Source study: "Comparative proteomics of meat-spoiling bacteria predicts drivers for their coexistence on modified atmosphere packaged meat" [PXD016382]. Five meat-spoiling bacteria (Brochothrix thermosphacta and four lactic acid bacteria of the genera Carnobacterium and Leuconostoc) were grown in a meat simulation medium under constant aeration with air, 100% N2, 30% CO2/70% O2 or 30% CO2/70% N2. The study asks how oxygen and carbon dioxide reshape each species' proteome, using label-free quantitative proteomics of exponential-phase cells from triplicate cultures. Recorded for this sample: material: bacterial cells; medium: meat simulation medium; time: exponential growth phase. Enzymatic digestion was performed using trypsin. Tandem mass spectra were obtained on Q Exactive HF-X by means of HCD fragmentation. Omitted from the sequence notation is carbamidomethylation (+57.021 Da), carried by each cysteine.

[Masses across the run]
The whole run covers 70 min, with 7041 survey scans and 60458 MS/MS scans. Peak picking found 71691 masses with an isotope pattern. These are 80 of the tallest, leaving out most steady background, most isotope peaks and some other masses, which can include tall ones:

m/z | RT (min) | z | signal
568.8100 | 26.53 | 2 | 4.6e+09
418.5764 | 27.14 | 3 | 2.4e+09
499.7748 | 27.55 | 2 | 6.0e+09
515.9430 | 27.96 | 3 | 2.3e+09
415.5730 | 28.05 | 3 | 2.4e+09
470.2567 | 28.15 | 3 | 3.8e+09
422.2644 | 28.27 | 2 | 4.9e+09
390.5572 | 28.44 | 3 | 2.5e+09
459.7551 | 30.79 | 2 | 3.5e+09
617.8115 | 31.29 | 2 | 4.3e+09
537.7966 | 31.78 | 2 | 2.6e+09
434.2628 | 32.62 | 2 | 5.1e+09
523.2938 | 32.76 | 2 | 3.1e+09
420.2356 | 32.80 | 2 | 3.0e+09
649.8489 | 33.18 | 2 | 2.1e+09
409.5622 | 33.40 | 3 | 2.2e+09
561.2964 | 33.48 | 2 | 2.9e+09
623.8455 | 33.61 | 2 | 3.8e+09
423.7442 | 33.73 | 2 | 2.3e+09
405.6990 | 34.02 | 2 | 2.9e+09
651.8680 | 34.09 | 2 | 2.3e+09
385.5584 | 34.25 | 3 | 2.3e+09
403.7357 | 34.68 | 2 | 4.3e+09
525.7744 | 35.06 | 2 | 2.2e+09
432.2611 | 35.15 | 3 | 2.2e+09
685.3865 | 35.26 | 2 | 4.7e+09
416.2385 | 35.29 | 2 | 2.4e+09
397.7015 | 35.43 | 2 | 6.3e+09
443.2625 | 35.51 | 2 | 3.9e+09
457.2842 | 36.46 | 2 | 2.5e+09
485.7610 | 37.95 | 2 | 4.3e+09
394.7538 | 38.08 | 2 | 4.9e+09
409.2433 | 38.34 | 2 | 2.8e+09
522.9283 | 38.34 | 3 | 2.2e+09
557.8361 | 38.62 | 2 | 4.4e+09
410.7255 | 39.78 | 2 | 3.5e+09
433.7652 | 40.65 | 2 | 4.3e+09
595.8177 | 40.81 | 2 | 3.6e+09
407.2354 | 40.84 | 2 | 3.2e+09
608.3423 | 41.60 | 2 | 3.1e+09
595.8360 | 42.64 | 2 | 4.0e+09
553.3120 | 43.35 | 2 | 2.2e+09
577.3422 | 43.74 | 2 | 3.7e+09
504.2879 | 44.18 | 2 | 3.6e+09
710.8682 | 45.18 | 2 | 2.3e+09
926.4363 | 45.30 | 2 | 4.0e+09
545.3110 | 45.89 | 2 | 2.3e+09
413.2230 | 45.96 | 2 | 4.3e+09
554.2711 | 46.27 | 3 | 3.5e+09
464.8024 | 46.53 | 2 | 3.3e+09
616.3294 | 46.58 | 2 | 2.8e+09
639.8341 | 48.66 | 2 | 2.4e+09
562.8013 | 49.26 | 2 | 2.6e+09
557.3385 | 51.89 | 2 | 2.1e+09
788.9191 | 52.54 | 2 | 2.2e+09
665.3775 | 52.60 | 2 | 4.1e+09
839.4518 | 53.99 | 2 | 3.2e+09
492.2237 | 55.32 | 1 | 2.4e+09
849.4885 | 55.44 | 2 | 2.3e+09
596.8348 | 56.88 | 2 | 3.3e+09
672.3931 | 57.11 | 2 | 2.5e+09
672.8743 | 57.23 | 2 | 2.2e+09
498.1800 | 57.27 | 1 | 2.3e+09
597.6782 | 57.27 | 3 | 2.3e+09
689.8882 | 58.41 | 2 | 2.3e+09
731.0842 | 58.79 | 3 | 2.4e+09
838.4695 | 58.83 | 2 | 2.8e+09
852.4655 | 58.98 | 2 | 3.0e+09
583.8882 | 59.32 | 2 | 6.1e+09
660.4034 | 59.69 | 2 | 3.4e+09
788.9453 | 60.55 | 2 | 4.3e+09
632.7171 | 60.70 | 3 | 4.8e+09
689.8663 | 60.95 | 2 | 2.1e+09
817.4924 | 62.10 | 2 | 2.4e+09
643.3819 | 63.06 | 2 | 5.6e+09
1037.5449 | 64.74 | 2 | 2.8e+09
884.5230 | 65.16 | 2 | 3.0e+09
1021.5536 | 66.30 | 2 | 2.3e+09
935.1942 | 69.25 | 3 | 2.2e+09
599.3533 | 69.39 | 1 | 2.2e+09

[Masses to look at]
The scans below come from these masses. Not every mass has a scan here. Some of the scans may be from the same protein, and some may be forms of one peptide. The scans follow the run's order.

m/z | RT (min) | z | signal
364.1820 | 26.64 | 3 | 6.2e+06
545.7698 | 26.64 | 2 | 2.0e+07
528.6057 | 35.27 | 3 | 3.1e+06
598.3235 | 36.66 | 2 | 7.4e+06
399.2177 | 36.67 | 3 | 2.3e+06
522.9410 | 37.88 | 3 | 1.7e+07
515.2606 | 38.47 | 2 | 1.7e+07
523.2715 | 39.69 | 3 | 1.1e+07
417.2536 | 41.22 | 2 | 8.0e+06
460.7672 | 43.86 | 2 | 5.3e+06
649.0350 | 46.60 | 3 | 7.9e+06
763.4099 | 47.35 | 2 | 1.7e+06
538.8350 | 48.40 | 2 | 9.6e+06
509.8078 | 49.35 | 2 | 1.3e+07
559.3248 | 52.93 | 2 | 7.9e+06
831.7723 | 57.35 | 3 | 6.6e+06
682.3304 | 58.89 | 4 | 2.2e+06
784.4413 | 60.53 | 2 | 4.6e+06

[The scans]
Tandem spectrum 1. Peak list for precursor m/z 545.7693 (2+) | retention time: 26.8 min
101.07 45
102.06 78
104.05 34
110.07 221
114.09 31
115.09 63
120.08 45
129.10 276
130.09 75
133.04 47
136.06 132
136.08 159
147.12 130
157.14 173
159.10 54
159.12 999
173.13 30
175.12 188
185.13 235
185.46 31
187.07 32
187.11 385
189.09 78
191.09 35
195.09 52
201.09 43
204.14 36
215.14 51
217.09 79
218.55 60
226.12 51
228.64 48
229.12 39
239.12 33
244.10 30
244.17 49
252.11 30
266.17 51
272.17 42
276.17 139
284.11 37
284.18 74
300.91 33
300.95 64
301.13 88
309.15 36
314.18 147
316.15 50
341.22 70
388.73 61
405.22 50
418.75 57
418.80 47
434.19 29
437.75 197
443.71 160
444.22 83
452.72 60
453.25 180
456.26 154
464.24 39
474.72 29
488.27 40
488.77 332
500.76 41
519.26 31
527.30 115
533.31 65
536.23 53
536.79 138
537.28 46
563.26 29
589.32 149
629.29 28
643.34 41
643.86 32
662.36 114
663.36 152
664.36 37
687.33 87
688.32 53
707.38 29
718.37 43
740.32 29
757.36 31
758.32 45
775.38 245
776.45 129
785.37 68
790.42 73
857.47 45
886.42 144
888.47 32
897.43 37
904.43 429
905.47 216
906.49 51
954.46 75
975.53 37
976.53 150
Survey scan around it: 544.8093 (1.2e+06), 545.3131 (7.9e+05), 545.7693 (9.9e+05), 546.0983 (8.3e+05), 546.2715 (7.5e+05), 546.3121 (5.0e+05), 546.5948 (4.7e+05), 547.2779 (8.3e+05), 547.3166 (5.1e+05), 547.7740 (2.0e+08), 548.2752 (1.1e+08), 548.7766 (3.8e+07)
Proposed peptide: SVEGEGFTHK (99%)
Peak annotations:
102.06 → Imm-E
110.07 → Imm-H
120.08 → Imm-F
129.10 → y1-H2O
130.09 → y1-NH3
147.12 → y1
159.12 → a2
187.11 → b2
244.10 → internal GEG
266.17 → y2-H2O
284.18 → y2
316.15 → b3
443.71 → y8-H2O^2+
452.72 → y8^2+
589.32 → y5
718.37 → y6
775.38 → y7
886.42 → y8-H2O
904.43 → y8
Another precursor seems to contribute: IAEIEKETR (2+), giving y1 175.12, b2 185.13, y2 276.17, b3 314.18, y3 405.22, y4 533.31, y5 662.36, y8 975.53

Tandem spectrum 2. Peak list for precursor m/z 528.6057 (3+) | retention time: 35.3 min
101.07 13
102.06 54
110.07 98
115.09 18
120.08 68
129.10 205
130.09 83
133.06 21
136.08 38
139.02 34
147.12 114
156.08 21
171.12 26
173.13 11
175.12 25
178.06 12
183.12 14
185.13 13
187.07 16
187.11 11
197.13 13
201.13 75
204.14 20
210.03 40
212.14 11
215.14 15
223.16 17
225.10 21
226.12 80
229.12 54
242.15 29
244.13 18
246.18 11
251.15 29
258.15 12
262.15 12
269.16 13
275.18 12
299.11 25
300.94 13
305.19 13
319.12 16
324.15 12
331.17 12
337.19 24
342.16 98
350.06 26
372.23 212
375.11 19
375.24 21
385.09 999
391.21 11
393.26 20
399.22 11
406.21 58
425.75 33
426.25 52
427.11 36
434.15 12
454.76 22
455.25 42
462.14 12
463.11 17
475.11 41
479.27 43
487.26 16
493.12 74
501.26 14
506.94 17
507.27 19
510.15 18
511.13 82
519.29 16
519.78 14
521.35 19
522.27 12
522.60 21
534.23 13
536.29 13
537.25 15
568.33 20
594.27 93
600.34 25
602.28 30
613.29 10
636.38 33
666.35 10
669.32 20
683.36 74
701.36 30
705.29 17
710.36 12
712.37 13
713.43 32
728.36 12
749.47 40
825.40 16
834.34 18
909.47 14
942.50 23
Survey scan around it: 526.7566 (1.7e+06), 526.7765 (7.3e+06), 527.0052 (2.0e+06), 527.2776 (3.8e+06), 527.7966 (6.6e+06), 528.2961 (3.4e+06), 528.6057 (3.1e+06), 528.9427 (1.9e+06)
Proposed peptide: KM(+15.99)EENGELDKFVK isolated at M+1 (90%)
Peak annotations:
102.06 → Imm-E
120.08 → Imm-F
129.10 → y1-H2O
130.09 → y1-NH3
147.12 → y1
197.13 → y3^2+
212.14 → b2-CH4SO
246.18 → y2
375.24 → y6^2+
393.26 → y3
506.94 → precursor-CH4SO^3+
507.27 → precursor-CH4SO^3+ iso1
521.35 → y4
522.27 → precursor-H2O^3+
522.60 → precursor-NH3^3+
534.23 → b4
636.38 → y5
669.32 → b11^2+
749.47 → y6
834.34 → b7

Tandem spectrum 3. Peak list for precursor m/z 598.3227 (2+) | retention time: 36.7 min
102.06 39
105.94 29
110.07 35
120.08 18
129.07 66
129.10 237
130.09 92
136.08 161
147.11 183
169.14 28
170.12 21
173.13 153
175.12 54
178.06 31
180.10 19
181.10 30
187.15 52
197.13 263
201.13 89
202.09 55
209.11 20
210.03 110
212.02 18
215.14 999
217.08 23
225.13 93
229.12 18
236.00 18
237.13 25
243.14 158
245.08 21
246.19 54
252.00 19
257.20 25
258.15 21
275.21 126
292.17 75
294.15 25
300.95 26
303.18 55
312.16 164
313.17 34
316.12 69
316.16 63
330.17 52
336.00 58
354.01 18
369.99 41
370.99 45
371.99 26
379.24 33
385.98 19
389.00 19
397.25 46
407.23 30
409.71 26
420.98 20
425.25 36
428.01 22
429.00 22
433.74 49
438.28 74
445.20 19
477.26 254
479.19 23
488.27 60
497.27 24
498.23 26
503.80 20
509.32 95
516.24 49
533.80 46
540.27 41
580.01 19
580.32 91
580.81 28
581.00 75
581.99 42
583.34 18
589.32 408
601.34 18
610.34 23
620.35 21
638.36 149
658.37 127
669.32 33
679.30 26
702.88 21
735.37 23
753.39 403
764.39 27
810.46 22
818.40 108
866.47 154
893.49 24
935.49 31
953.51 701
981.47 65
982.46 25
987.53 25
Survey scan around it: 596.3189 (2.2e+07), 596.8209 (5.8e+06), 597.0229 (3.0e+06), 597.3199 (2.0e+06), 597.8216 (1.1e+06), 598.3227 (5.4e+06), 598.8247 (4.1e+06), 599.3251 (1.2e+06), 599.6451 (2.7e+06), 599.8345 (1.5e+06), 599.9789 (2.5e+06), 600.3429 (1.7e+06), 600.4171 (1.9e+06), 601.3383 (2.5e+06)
Proposed peptide: EISLDEAYKK (99%)
Peak annotations:
102.06 → a1
129.10 → y1-H2O
130.09 → y1-NH3
136.08 → Imm-Y
147.11 → y1
173.13 → internal IS-CO
201.13 → internal IS
215.14 → a2
225.13 → b2-H2O
229.12 → internal LD
243.14 → b2
245.08 → internal DE
257.20 → y2-H2O
275.21 → y2
292.17 → internal YK
312.16 → b3-H2O
316.12 → internal DEA
316.16 → internal SLD
330.17 → b3
425.25 → b4-H2O
433.74 → y7^2+
438.28 → y3
445.20 → internal SLDE
477.26 → y8^2+
479.19 → internal DEAY
509.32 → y4
533.80 → y9^2+
540.27 → b5-H2O
589.32 → precursor-H2O^2+
620.35 → y5-H2O
638.36 → y5
669.32 → b6-H2O
753.39 → y6
866.47 → y7
953.51 → y8

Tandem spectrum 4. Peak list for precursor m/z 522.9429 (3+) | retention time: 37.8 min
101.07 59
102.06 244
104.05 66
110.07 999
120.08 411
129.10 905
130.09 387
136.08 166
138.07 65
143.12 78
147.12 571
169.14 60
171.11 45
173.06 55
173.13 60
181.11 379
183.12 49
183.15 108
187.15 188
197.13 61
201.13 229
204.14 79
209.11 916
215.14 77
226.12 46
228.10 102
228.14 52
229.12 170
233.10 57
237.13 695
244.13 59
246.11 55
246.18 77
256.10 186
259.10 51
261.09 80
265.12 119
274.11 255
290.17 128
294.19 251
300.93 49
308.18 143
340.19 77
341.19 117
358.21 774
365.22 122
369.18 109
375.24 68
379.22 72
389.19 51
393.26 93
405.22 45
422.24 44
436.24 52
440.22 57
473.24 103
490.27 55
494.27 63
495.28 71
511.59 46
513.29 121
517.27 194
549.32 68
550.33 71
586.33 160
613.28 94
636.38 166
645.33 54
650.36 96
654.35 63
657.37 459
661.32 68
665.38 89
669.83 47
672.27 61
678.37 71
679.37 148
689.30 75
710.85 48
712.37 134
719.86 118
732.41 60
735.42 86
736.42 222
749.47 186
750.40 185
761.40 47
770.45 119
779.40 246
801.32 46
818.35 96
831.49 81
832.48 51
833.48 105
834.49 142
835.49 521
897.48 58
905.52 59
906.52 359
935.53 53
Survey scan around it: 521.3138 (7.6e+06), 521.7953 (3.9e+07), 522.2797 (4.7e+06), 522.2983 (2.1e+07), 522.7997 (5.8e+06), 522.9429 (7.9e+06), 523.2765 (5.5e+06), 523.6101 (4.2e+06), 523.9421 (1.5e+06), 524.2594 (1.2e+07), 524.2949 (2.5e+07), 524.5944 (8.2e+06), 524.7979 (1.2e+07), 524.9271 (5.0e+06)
Proposed peptide: KMEENGELDKFVK (99%)
Peak annotations:
102.06 → Imm-E
104.05 → Imm-M
120.08 → Imm-F
129.10 → y1-H2O
130.09 → y1-NH3
147.12 → y1
197.13 → y3^2+
246.18 → y2
375.24 → y3-H2O
389.19 → b3
393.26 → y3
517.27 → precursor-NH3^3+
636.38 → y5
645.33 → y11-H2O^2+
661.32 → b11^2+
672.27 → b6-NH3
689.30 → b6
710.85 → b12^2+
719.86 → y12^2+
749.47 → y6
801.32 → b7-NH3
818.35 → b7
935.53 → y8
Another precursor seems to contribute: HAVAGIEAFK (2+), giving b2 209.11, y2 294.19, b3 308.18, y3 365.22, b4 379.22, b5 436.24, y4 494.27, b6 549.32, b7 678.37, y8 834.49, y9 905.52

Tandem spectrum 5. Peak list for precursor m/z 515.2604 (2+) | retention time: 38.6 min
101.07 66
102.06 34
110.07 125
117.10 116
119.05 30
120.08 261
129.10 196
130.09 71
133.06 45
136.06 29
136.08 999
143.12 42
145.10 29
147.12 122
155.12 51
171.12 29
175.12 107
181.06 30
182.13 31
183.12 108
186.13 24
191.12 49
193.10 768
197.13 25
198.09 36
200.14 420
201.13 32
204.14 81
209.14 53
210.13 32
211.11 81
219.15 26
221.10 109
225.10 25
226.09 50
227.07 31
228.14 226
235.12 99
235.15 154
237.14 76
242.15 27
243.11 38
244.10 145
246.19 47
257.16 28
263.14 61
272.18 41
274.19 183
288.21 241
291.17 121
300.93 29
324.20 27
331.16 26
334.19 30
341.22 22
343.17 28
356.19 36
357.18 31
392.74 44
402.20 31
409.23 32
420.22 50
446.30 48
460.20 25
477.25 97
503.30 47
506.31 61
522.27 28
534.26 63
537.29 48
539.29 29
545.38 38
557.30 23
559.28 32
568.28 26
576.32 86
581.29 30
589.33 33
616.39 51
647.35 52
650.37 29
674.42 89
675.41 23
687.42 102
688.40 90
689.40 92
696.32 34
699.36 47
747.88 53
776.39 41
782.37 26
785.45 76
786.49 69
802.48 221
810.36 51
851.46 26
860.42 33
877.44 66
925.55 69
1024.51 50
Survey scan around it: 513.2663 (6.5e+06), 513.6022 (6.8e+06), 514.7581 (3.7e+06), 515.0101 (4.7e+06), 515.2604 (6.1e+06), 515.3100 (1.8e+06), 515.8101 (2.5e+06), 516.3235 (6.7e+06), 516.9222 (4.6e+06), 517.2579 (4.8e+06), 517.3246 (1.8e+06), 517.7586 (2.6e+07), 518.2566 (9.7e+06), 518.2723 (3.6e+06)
Proposed peptide: ESYLQAYR (90%)
Peak annotations:
102.06 → a1
136.08 → Imm-Y
175.12 → y1
409.23 → y3
537.29 → y4
650.37 → y5

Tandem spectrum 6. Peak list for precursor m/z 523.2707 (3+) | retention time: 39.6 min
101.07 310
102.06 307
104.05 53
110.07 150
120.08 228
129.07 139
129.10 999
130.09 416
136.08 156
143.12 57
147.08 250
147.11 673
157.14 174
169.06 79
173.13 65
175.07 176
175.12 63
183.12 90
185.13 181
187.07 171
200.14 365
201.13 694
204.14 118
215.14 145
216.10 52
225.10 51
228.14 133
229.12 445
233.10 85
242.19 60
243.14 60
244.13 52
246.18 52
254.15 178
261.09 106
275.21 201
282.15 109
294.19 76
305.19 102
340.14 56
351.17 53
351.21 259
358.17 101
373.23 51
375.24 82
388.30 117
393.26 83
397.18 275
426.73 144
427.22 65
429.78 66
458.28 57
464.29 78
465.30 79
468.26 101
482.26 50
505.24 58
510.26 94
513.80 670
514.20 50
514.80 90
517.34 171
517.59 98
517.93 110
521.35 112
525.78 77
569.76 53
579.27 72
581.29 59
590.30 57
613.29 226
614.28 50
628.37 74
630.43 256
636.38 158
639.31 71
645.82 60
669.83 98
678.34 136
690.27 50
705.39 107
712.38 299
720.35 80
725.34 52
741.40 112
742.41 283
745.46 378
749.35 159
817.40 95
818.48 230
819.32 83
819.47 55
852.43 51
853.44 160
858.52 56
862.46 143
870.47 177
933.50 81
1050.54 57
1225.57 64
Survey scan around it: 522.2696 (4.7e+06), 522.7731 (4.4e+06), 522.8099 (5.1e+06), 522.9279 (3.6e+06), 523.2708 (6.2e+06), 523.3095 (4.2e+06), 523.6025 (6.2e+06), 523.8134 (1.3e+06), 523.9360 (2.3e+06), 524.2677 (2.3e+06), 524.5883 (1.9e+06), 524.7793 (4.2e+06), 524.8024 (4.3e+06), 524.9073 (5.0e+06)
Compared with scan 4, the neutral mass is about 0.98 Da heavier. The peaks in common include scan 4's y1, y2, y3 and y5. Shifted by that mass, divided by the ion's charge: that scan's b6 to 690.27, b7 to 819.32, y12^2+ to 720.35.
Proposed peptide: KMEEN(+0.98)GELDKFVK (98%)
Peak annotations:
102.06 → Imm-E
104.05 → Imm-M
120.08 → Imm-F
129.10 → y1-H2O
130.09 → y1-NH3
147.11 → y1
246.18 → y2
375.24 → y6^2+
393.26 → y3
468.26 → y8^2+
517.59 → precursor-NH3^3+
517.93 → precursor-NH3^3+ iso1
521.35 → y4
525.78 → y9^2+
579.27 → b10-H2O^2+
581.29 → y10-H2O^2+
590.30 → y10^2+
636.38 → y5
645.82 → y11-H2O^2+
690.27 → b6
720.35 → y12^2+
819.32 → b7
1050.54 → y9

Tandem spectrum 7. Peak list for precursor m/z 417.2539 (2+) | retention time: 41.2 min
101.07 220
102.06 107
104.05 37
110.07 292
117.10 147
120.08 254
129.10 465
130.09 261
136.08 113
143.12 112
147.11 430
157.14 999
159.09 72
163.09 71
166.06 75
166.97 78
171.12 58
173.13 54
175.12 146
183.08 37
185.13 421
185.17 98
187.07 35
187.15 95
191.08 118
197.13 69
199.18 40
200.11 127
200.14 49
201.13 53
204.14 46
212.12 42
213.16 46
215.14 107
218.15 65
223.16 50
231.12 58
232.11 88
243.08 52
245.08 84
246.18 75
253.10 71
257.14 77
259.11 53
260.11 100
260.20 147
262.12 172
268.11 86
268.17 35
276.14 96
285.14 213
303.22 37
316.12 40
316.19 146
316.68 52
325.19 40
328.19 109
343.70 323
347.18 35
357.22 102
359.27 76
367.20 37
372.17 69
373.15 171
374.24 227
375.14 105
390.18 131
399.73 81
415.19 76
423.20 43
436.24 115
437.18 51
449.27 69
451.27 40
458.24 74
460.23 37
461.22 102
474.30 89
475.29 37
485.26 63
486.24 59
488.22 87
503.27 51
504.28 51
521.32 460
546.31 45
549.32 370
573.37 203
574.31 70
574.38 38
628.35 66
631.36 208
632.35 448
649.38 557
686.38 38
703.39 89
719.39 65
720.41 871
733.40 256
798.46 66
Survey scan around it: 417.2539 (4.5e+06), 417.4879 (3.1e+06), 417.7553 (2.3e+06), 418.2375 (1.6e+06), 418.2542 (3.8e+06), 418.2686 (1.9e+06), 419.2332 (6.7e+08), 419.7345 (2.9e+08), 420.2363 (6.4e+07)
Proposed peptide: LAQFNIK (99%)
Peak annotations:
101.07 → Imm-Q
120.08 → Imm-F
129.10 → y1-H2O
130.09 → y1-NH3
147.11 → y1
157.14 → a2
185.13 → b2
260.20 → y2
325.19 → y5^2+
347.18 → internal AQF
357.22 → y3-NH3
374.24 → y3
390.18 → internal QFN
461.22 → internal AQFN
503.27 → internal QFNI
504.28 → y4-NH3
521.32 → y4
546.31 → a5
574.31 → b5
632.35 → y5-NH3
649.38 → y5
703.39 → y6-NH3
720.41 → y6
Another precursor seems to contribute: VCVDLVK (2+), giving y2 246.18, b2 260.11, y3 359.27, y4 474.30, y5 573.37, y6 733.40

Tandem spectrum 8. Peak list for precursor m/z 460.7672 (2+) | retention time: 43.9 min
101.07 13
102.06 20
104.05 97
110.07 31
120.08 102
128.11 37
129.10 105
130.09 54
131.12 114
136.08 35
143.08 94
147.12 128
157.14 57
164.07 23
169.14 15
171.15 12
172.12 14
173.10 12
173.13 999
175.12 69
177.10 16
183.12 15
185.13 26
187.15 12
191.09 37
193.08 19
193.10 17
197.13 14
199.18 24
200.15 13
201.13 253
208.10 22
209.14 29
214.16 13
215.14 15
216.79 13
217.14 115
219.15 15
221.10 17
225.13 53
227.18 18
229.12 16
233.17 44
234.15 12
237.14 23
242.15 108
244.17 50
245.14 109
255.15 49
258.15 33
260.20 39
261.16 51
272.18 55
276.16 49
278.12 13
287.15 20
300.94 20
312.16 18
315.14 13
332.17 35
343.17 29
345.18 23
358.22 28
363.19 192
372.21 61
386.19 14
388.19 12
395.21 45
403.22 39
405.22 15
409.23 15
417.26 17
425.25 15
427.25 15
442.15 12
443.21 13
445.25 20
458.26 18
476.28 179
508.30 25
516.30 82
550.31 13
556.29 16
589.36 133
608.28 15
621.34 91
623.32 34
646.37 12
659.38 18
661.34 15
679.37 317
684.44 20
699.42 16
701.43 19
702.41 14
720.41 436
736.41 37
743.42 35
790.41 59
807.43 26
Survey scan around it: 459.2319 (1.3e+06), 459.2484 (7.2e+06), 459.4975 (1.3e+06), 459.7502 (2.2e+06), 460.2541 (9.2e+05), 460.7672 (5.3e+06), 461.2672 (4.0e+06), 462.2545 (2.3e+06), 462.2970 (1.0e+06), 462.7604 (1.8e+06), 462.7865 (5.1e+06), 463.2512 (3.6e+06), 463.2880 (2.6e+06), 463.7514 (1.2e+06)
Proposed peptide: SIMIISEK (99%)
Peak annotations:
102.06 → Imm-E
104.05 → Imm-M
129.10 → y1-H2O
130.09 → y1-NH3
147.12 → y1
173.13 → a2
183.12 → b2-H2O
199.18 → internal II-CO
201.13 → b2
217.14 → internal IM-CO
227.18 → internal II
245.14 → internal IM
258.15 → y2-H2O
276.16 → y2
332.17 → b3
345.18 → y3-H2O
358.22 → internal IMI
363.19 → y3
417.26 → a4
427.25 → b4-H2O
445.25 → b4
458.26 → y4-H2O
476.28 → y4
589.36 → y5
720.41 → y6

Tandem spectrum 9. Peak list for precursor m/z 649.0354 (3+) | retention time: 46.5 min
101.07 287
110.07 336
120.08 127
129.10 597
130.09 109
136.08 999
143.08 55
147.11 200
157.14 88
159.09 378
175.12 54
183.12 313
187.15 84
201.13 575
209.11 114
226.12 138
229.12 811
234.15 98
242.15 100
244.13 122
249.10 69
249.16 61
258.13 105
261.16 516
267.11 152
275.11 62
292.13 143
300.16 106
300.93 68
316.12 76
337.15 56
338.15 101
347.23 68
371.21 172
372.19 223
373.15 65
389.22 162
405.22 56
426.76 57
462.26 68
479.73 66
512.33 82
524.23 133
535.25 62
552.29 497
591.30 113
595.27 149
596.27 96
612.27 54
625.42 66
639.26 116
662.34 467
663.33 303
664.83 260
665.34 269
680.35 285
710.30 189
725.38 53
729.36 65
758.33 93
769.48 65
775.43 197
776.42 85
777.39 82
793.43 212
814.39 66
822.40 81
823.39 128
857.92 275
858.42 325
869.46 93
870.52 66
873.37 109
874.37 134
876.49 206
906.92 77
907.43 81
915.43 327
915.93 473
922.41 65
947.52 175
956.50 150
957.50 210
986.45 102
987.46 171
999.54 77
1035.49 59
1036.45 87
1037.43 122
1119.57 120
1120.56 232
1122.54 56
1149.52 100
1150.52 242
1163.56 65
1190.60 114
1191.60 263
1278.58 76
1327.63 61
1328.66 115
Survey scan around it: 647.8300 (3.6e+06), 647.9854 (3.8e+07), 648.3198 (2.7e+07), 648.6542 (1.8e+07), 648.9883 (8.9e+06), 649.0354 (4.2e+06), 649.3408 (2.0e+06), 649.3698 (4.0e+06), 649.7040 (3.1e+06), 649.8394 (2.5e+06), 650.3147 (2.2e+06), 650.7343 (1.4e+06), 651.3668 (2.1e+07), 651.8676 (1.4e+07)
Proposed peptide: KVGVQIGSTQATLAEDLSK (90%)
Peak annotations:
101.07 → Imm-Q
129.10 → y1-H2O
130.09 → y1-NH3
147.11 → y1
234.15 → y2
347.23 → y3
426.76 → b9-H2O^2+
462.26 → y4
591.30 → y5
625.42 → b6
662.34 → y6
775.43 → y7
870.52 → b9
876.49 → y8
947.52 → y9

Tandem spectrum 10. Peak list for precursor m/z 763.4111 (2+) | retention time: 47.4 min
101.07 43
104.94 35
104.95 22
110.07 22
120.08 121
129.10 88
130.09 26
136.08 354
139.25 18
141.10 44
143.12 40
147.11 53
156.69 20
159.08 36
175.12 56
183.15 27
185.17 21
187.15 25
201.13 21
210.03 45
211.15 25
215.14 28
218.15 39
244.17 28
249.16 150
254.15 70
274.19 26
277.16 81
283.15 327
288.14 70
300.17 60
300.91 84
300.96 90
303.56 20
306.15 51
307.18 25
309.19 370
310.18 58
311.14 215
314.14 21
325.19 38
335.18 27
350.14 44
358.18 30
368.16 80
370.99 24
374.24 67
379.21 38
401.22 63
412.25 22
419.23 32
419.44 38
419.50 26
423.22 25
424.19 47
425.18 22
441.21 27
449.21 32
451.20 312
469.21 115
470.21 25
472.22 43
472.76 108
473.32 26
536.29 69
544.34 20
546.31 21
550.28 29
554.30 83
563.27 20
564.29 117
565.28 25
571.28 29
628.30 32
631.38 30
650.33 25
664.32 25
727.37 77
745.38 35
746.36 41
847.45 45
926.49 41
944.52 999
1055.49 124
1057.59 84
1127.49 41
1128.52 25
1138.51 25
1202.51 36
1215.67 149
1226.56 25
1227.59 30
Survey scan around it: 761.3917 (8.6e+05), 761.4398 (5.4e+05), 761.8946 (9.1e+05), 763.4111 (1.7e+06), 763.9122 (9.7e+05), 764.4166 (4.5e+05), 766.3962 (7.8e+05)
Proposed peptide: YFGTIPTDSAVGVAK (99%)
Peak annotations:
120.08 → Imm-F
129.10 → y1-H2O
130.09 → y1-NH3
136.08 → Imm-Y
147.11 → y1
159.08 → internal GT
183.15 → internal IP-CO
187.15 → internal TI-CO
201.13 → y2-NH3
211.15 → internal IP
215.14 → internal TI
218.15 → y2
283.15 → a2
288.14 → internal FGT-H2O
306.15 → internal FGT
311.14 → b2
314.14 → internal PTD
368.16 → b3
374.24 → y4
419.23 → internal FGTI
441.21 → a4
451.20 → b4-H2O
469.21 → b4
472.76 → y10^2+
473.32 → y5
544.34 → y6
564.29 → b5-H2O
571.28 → internal PTDSAV
631.38 → y7
847.45 → y9
926.49 → y10-H2O
944.52 → y10
1057.59 → y11
1215.67 → y13

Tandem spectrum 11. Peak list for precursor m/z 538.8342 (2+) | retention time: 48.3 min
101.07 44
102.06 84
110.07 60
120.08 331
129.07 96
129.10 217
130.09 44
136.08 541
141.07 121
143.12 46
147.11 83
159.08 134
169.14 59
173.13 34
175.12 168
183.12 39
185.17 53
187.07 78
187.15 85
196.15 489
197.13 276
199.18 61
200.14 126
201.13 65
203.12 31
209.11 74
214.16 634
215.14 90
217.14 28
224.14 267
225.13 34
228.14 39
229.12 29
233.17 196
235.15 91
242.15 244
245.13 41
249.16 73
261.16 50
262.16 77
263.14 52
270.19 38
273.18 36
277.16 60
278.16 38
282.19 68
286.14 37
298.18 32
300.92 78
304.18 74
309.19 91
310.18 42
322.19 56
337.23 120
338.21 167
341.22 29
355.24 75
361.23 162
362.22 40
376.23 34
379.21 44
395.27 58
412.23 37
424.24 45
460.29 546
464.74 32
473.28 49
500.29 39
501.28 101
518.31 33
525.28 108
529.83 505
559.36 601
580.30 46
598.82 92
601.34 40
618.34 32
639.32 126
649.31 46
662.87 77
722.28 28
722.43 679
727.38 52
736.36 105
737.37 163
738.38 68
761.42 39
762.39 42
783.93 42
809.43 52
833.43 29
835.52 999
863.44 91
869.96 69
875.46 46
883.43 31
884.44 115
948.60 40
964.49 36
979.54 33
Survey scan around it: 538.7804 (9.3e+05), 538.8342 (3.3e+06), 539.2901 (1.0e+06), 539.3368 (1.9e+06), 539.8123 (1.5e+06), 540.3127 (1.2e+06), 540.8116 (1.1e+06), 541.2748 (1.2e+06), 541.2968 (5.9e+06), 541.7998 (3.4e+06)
Proposed peptide: QILYVVVSR (99%)
Peak annotations:
101.07 → a1
136.08 → Imm-Y
175.12 → y1
214.16 → a2
224.14 → b2-H2O
225.13 → b2-NH3
235.15 → internal YV-CO
242.15 → b2
245.13 → y2-NH3
249.16 → internal LY-CO
262.16 → y2
263.14 → internal YV
277.16 → internal LY
337.23 → b3-H2O
338.21 → b3-NH3
355.24 → b3
361.23 → y3
376.23 → internal LYV
460.29 → y4
500.29 → b4-H2O
501.28 → b4-NH3
518.31 → b4
529.83 → precursor-H2O^2+
559.36 → y5
722.43 → y6
835.52 → y7
948.60 → y8
Another precursor seems to contribute: VGLAVPTYMK (2+), giving y1 147.11, b3 270.19, y2 278.16, b4 341.22, y5 639.32, y7 809.43, y9 979.54

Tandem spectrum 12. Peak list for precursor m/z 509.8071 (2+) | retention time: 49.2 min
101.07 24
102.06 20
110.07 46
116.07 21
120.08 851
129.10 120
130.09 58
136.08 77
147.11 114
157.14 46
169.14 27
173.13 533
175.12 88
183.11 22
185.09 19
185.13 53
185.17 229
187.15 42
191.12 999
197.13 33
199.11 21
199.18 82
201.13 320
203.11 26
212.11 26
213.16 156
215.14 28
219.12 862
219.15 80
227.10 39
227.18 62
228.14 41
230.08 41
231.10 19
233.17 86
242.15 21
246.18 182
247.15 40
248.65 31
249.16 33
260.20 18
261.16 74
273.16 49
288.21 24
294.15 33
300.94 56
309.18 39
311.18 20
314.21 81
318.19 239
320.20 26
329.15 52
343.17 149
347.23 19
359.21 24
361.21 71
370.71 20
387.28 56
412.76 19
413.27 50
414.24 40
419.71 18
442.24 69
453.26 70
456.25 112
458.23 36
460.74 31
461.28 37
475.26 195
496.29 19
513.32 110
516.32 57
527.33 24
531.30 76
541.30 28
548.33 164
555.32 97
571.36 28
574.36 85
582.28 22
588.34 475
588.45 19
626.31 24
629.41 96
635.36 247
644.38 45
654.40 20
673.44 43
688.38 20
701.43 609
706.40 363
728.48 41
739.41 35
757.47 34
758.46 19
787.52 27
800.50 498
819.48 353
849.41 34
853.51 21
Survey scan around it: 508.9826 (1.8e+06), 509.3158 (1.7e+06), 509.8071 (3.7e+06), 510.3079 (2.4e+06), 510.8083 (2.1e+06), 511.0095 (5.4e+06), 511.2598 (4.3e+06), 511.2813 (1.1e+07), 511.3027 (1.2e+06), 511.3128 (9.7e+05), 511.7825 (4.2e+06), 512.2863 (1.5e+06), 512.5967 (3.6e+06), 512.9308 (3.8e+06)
Proposed peptide: AFVIINDVK (99%)
Peak annotations:
120.08 → Imm-F
129.10 → y1-H2O
130.09 → y1-NH3
147.11 → y1
185.17 → internal VI-CO
191.12 → a2
199.18 → internal II-CO
213.16 → internal VI
219.12 → b2
219.15 → internal FV-CO
227.18 → internal II
228.14 → internal IN
230.08 → internal ND
246.18 → y2
247.15 → internal FV
318.19 → b3
329.15 → internal NDV
343.17 → internal IND
361.21 → y3
442.24 → internal INDV
456.25 → internal IIND
458.23 → y4-NH3
475.26 → y4
588.34 → y5
701.43 → y6
800.50 → y7

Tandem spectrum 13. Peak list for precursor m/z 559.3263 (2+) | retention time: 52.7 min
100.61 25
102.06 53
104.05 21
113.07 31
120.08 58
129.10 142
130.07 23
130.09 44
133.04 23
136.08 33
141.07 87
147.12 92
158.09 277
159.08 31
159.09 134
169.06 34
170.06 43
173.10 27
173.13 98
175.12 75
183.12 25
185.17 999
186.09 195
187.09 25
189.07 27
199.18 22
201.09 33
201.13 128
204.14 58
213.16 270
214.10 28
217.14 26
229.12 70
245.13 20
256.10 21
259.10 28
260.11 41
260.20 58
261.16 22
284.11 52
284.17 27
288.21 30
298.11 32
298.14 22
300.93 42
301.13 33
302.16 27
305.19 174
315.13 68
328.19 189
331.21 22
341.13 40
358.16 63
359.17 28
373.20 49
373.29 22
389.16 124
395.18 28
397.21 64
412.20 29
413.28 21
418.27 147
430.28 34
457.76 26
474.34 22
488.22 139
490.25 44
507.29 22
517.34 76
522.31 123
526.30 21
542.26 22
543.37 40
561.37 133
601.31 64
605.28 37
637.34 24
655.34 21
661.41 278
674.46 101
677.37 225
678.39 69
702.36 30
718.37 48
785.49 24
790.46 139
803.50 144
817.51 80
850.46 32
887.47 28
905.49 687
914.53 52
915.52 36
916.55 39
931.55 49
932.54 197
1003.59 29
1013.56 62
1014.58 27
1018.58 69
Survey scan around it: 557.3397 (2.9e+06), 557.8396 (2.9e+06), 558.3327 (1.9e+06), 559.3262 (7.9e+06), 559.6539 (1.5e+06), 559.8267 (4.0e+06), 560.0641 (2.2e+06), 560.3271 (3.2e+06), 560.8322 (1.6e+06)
Proposed peptide: VIDICVLTGK (99%)
Peak annotations:
129.10 → y1-H2O
130.09 → y1-NH3
133.04 → Imm-C(cam)
141.07 → internal TG-H2O
147.12 → y1
159.08 → internal TG
185.17 → a2
201.13 → internal ID-CO
204.14 → y2
213.16 → b2
229.12 → internal ID
260.11 → internal CV
305.19 → y3
328.19 → b3
373.20 → internal ICV
389.16 → internal DIC
418.27 → y4
488.22 → internal DICV
517.34 → y5
601.31 → b5
677.37 → y6
790.46 → y7
887.47 → y8-H2O
905.49 → y8
1018.58 → y9

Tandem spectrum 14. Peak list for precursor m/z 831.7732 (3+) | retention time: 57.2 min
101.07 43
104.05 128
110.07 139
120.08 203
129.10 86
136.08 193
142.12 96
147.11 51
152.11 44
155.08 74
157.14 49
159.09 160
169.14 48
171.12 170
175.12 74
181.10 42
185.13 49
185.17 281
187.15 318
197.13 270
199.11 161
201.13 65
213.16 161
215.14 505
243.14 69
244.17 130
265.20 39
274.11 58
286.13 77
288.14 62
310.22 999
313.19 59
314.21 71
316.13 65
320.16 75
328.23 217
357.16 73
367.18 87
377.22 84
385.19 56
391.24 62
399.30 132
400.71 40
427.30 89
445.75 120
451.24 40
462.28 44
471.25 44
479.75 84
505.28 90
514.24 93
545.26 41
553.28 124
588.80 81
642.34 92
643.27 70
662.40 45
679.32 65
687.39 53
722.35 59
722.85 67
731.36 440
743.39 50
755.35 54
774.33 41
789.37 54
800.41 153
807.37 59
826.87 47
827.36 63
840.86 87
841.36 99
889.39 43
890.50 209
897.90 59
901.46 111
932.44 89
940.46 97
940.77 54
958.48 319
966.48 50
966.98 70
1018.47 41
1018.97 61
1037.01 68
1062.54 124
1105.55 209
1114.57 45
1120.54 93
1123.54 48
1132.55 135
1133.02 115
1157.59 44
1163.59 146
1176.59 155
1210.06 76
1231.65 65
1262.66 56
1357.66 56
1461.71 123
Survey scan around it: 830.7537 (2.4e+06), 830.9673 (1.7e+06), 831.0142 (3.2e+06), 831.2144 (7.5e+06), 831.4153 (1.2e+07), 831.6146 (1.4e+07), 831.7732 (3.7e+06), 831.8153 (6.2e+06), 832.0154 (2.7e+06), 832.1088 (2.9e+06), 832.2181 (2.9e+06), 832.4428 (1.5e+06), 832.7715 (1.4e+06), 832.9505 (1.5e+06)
Proposed peptide: LAQFNIKDDSVVTGDPMSIAFPK (90%)
Peak annotations:
101.07 → Imm-Q
104.05 → Imm-M
120.08 → Imm-F
129.10 → y1-H2O
147.11 → y1
157.14 → a2
185.13 → b2
244.17 → y2
313.19 → b3
391.24 → y3
445.75 → y8^2+
462.28 → y4
662.40 → y6
687.39 → b6
890.50 → y8
1062.54 → y10
1114.57 → b10-H2O
1163.59 → y11
1231.65 → b11
1262.66 → y12

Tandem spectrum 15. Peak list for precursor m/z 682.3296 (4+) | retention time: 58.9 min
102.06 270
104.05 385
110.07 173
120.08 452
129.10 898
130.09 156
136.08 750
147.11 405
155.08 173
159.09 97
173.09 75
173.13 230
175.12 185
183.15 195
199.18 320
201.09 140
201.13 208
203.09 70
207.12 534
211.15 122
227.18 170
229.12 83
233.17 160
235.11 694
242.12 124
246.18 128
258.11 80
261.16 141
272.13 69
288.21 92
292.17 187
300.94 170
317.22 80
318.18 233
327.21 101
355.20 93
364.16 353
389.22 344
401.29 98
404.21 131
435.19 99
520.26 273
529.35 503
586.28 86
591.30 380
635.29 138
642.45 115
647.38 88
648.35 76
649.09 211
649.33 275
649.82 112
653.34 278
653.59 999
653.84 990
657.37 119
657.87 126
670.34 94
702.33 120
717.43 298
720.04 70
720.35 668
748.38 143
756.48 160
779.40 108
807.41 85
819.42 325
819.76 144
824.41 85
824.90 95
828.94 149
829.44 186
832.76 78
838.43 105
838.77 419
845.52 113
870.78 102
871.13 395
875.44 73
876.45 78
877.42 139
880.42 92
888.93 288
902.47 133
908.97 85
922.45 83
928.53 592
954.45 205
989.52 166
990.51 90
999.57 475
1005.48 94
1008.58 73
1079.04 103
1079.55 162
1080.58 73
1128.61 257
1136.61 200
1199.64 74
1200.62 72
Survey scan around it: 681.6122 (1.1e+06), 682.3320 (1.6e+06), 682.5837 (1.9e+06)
Proposed peptide: KYPMDIEQWDKVNEMVEAMAGNK (99%)
Peak annotations:
102.06 → Imm-E
104.05 → Imm-M
129.10 → y1-H2O
130.09 → y1-NH3
136.08 → Imm-Y
147.11 → y1
159.09 → Imm-W
261.16 → y2
292.17 → b2
318.18 → y3
389.22 → b3
520.26 → b4
591.30 → y6
635.29 → b5
702.33 → y7-H2O
720.35 → y7
748.38 → b6
819.42 → y8
824.41 → b13^2+
877.42 → b7
880.42 → b14-NH3^2+
888.93 → b14^2+
954.45 → b15^2+
1005.48 → b8

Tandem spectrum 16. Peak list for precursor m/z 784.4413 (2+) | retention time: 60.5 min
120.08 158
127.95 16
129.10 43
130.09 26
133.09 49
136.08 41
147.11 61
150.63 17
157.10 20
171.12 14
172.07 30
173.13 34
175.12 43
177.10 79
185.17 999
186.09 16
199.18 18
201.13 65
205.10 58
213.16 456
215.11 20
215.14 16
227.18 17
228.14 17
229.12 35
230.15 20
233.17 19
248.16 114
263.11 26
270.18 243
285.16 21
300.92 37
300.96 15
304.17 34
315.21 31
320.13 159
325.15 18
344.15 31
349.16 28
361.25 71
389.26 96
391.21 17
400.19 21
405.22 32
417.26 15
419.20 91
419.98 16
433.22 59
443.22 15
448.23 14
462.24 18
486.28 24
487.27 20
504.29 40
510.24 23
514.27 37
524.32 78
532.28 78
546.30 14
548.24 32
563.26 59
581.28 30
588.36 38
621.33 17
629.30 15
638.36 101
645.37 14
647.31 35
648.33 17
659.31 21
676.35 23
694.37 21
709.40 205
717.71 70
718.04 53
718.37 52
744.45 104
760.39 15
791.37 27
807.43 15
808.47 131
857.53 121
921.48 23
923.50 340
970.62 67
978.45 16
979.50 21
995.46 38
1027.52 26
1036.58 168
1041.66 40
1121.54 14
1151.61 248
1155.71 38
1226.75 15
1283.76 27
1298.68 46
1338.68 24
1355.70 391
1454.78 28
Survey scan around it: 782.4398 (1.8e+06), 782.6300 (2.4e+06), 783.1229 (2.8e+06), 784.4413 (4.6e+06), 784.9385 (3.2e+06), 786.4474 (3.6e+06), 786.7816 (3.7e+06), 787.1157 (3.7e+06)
Proposed peptide: IVGFDIDVANYITK (90%)
Peak annotations:
120.08 → Imm-F
129.10 → y1-H2O
130.09 → y1-NH3
136.08 → Imm-Y
147.11 → y1
157.10 → internal VG
171.12 → internal VA
177.10 → internal GF-CO
185.17 → a2
186.09 → internal AN
201.13 → internal DI-CO
205.10 → internal GF
213.16 → b2
215.11 → internal DV
215.14 → internal IT
229.12 → internal DI
230.15 → y2-H2O
248.16 → y2
263.11 → internal FD
270.18 → b3
304.17 → internal VGF
320.13 → internal GFD
344.15 → internal DID
349.16 → internal ANY
361.25 → y3
389.26 → a4
391.21 → internal NYI
400.19 → internal DVAN
417.26 → b4
419.20 → internal VGFD
433.22 → internal GFDI
443.22 → internal DIDV
448.23 → internal VANY
462.24 → internal ANYI
504.29 → a5
514.27 → b5-H2O
524.32 → y4
532.28 → b5
621.33 → y5-NH3
638.36 → y5
645.37 → b6
709.40 → y6
760.39 → b7
808.47 → y7
923.50 → y8
1027.52 → b10-NH3
1036.58 → y9
1151.61 → y10
1298.68 → y11
1338.68 → y12-NH3
1355.70 → y12
1454.78 → y13
Another precursor seems to contribute: GNLGANAILGVSIAAAR (2+), giving b2 172.07, y1 175.12, b3 285.16, y6 588.36, y8 744.45, y9 857.53, y10 970.62, y11 1041.66, y14 1283.76

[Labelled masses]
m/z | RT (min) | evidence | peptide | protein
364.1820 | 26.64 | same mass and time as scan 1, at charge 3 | SVEGEGFTHK | yxkD
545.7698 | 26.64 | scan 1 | SVEGEGFTHK | yxkD
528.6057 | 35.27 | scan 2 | KM(+15.99)EENGELDKFVK isolated at M+1 | ABC transporter substrate-binding protein (A0A291KJL6)
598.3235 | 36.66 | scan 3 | EISLDEAYKK | Threonine/serine exporter-like N-terminal domain-containing protein (A0A2X0PWQ6)
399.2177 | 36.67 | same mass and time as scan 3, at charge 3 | EISLDEAYKK | Threonine/serine exporter-like N-terminal domain-containing protein (A0A2X0PWQ6)
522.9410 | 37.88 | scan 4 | KMEENGELDKFVK | ABC transporter substrate-binding protein (A0A291KJL6)
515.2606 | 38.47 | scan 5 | ESYLQAYR | lepB
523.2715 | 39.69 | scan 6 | KMEEN(+0.98)GELDKFVK | ABC transporter substrate-binding protein (A0A291KJL6)
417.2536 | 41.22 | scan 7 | LAQFNIK | ABC transporter substrate-binding protein (A0A291KJL6)
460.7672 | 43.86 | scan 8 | SIMIISEK | yxkD
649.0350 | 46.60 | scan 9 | KVGVQIGSTQATLAEDLSK | ABC transporter substrate-binding protein (A0A291KJL6)
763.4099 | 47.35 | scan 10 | YFGTIPTDSAVGVAK | lepB
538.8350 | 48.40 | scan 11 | QILYVVVSR | yxkD
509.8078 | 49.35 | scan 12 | AFVIINDVK | yxkD
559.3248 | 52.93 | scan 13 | VIDICVLTGK | Threonine/serine exporter-like N-terminal domain-containing protein (A0A2X0PWQ6)
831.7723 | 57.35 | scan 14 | LAQFNIKDDSVVTGDPMSIAFPK | ABC transporter substrate-binding protein (A0A291KJL6)
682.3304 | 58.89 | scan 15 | KYPMDIEQWDKVNEMVEAMAGNK | ABC transporter substrate-binding protein (A0A291KJL6)
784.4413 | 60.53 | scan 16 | IVGFDIDVANYITK | ABC transporter substrate-binding protein (A0A291KJL6)

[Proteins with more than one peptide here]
- Scans 1, 8, 11 and 12: 4 peptides of Efflux transporter (yxkD, A0A1D2KND6). These scans cover residues 196-203, 234-242 and 259-277 of its 280 residues.
- Scans 2, 4, 6, 7, 9, 14, 15 and 16: 6 peptides of ABC transporter substrate-binding protein (CNY62_03430, A0A291KJL6). These scans cover residues 60-73, 146-187, 208-230 and 244-256 of its 264 residues.
- Scans 3 and 13: 2 peptides of Threonine/serine exporter-like N-terminal domain-containing protein (BTBSAS_10229, A0A2X0PWQ6). These scans cover residues 8-17 and 94-103 of its 251 residues.
- Scans 5 and 10: 2 peptides of Signal peptidase I (lepB, A0A1D2L5Z0). These scans cover residues 105-112 and 149-163 of its 176 residues.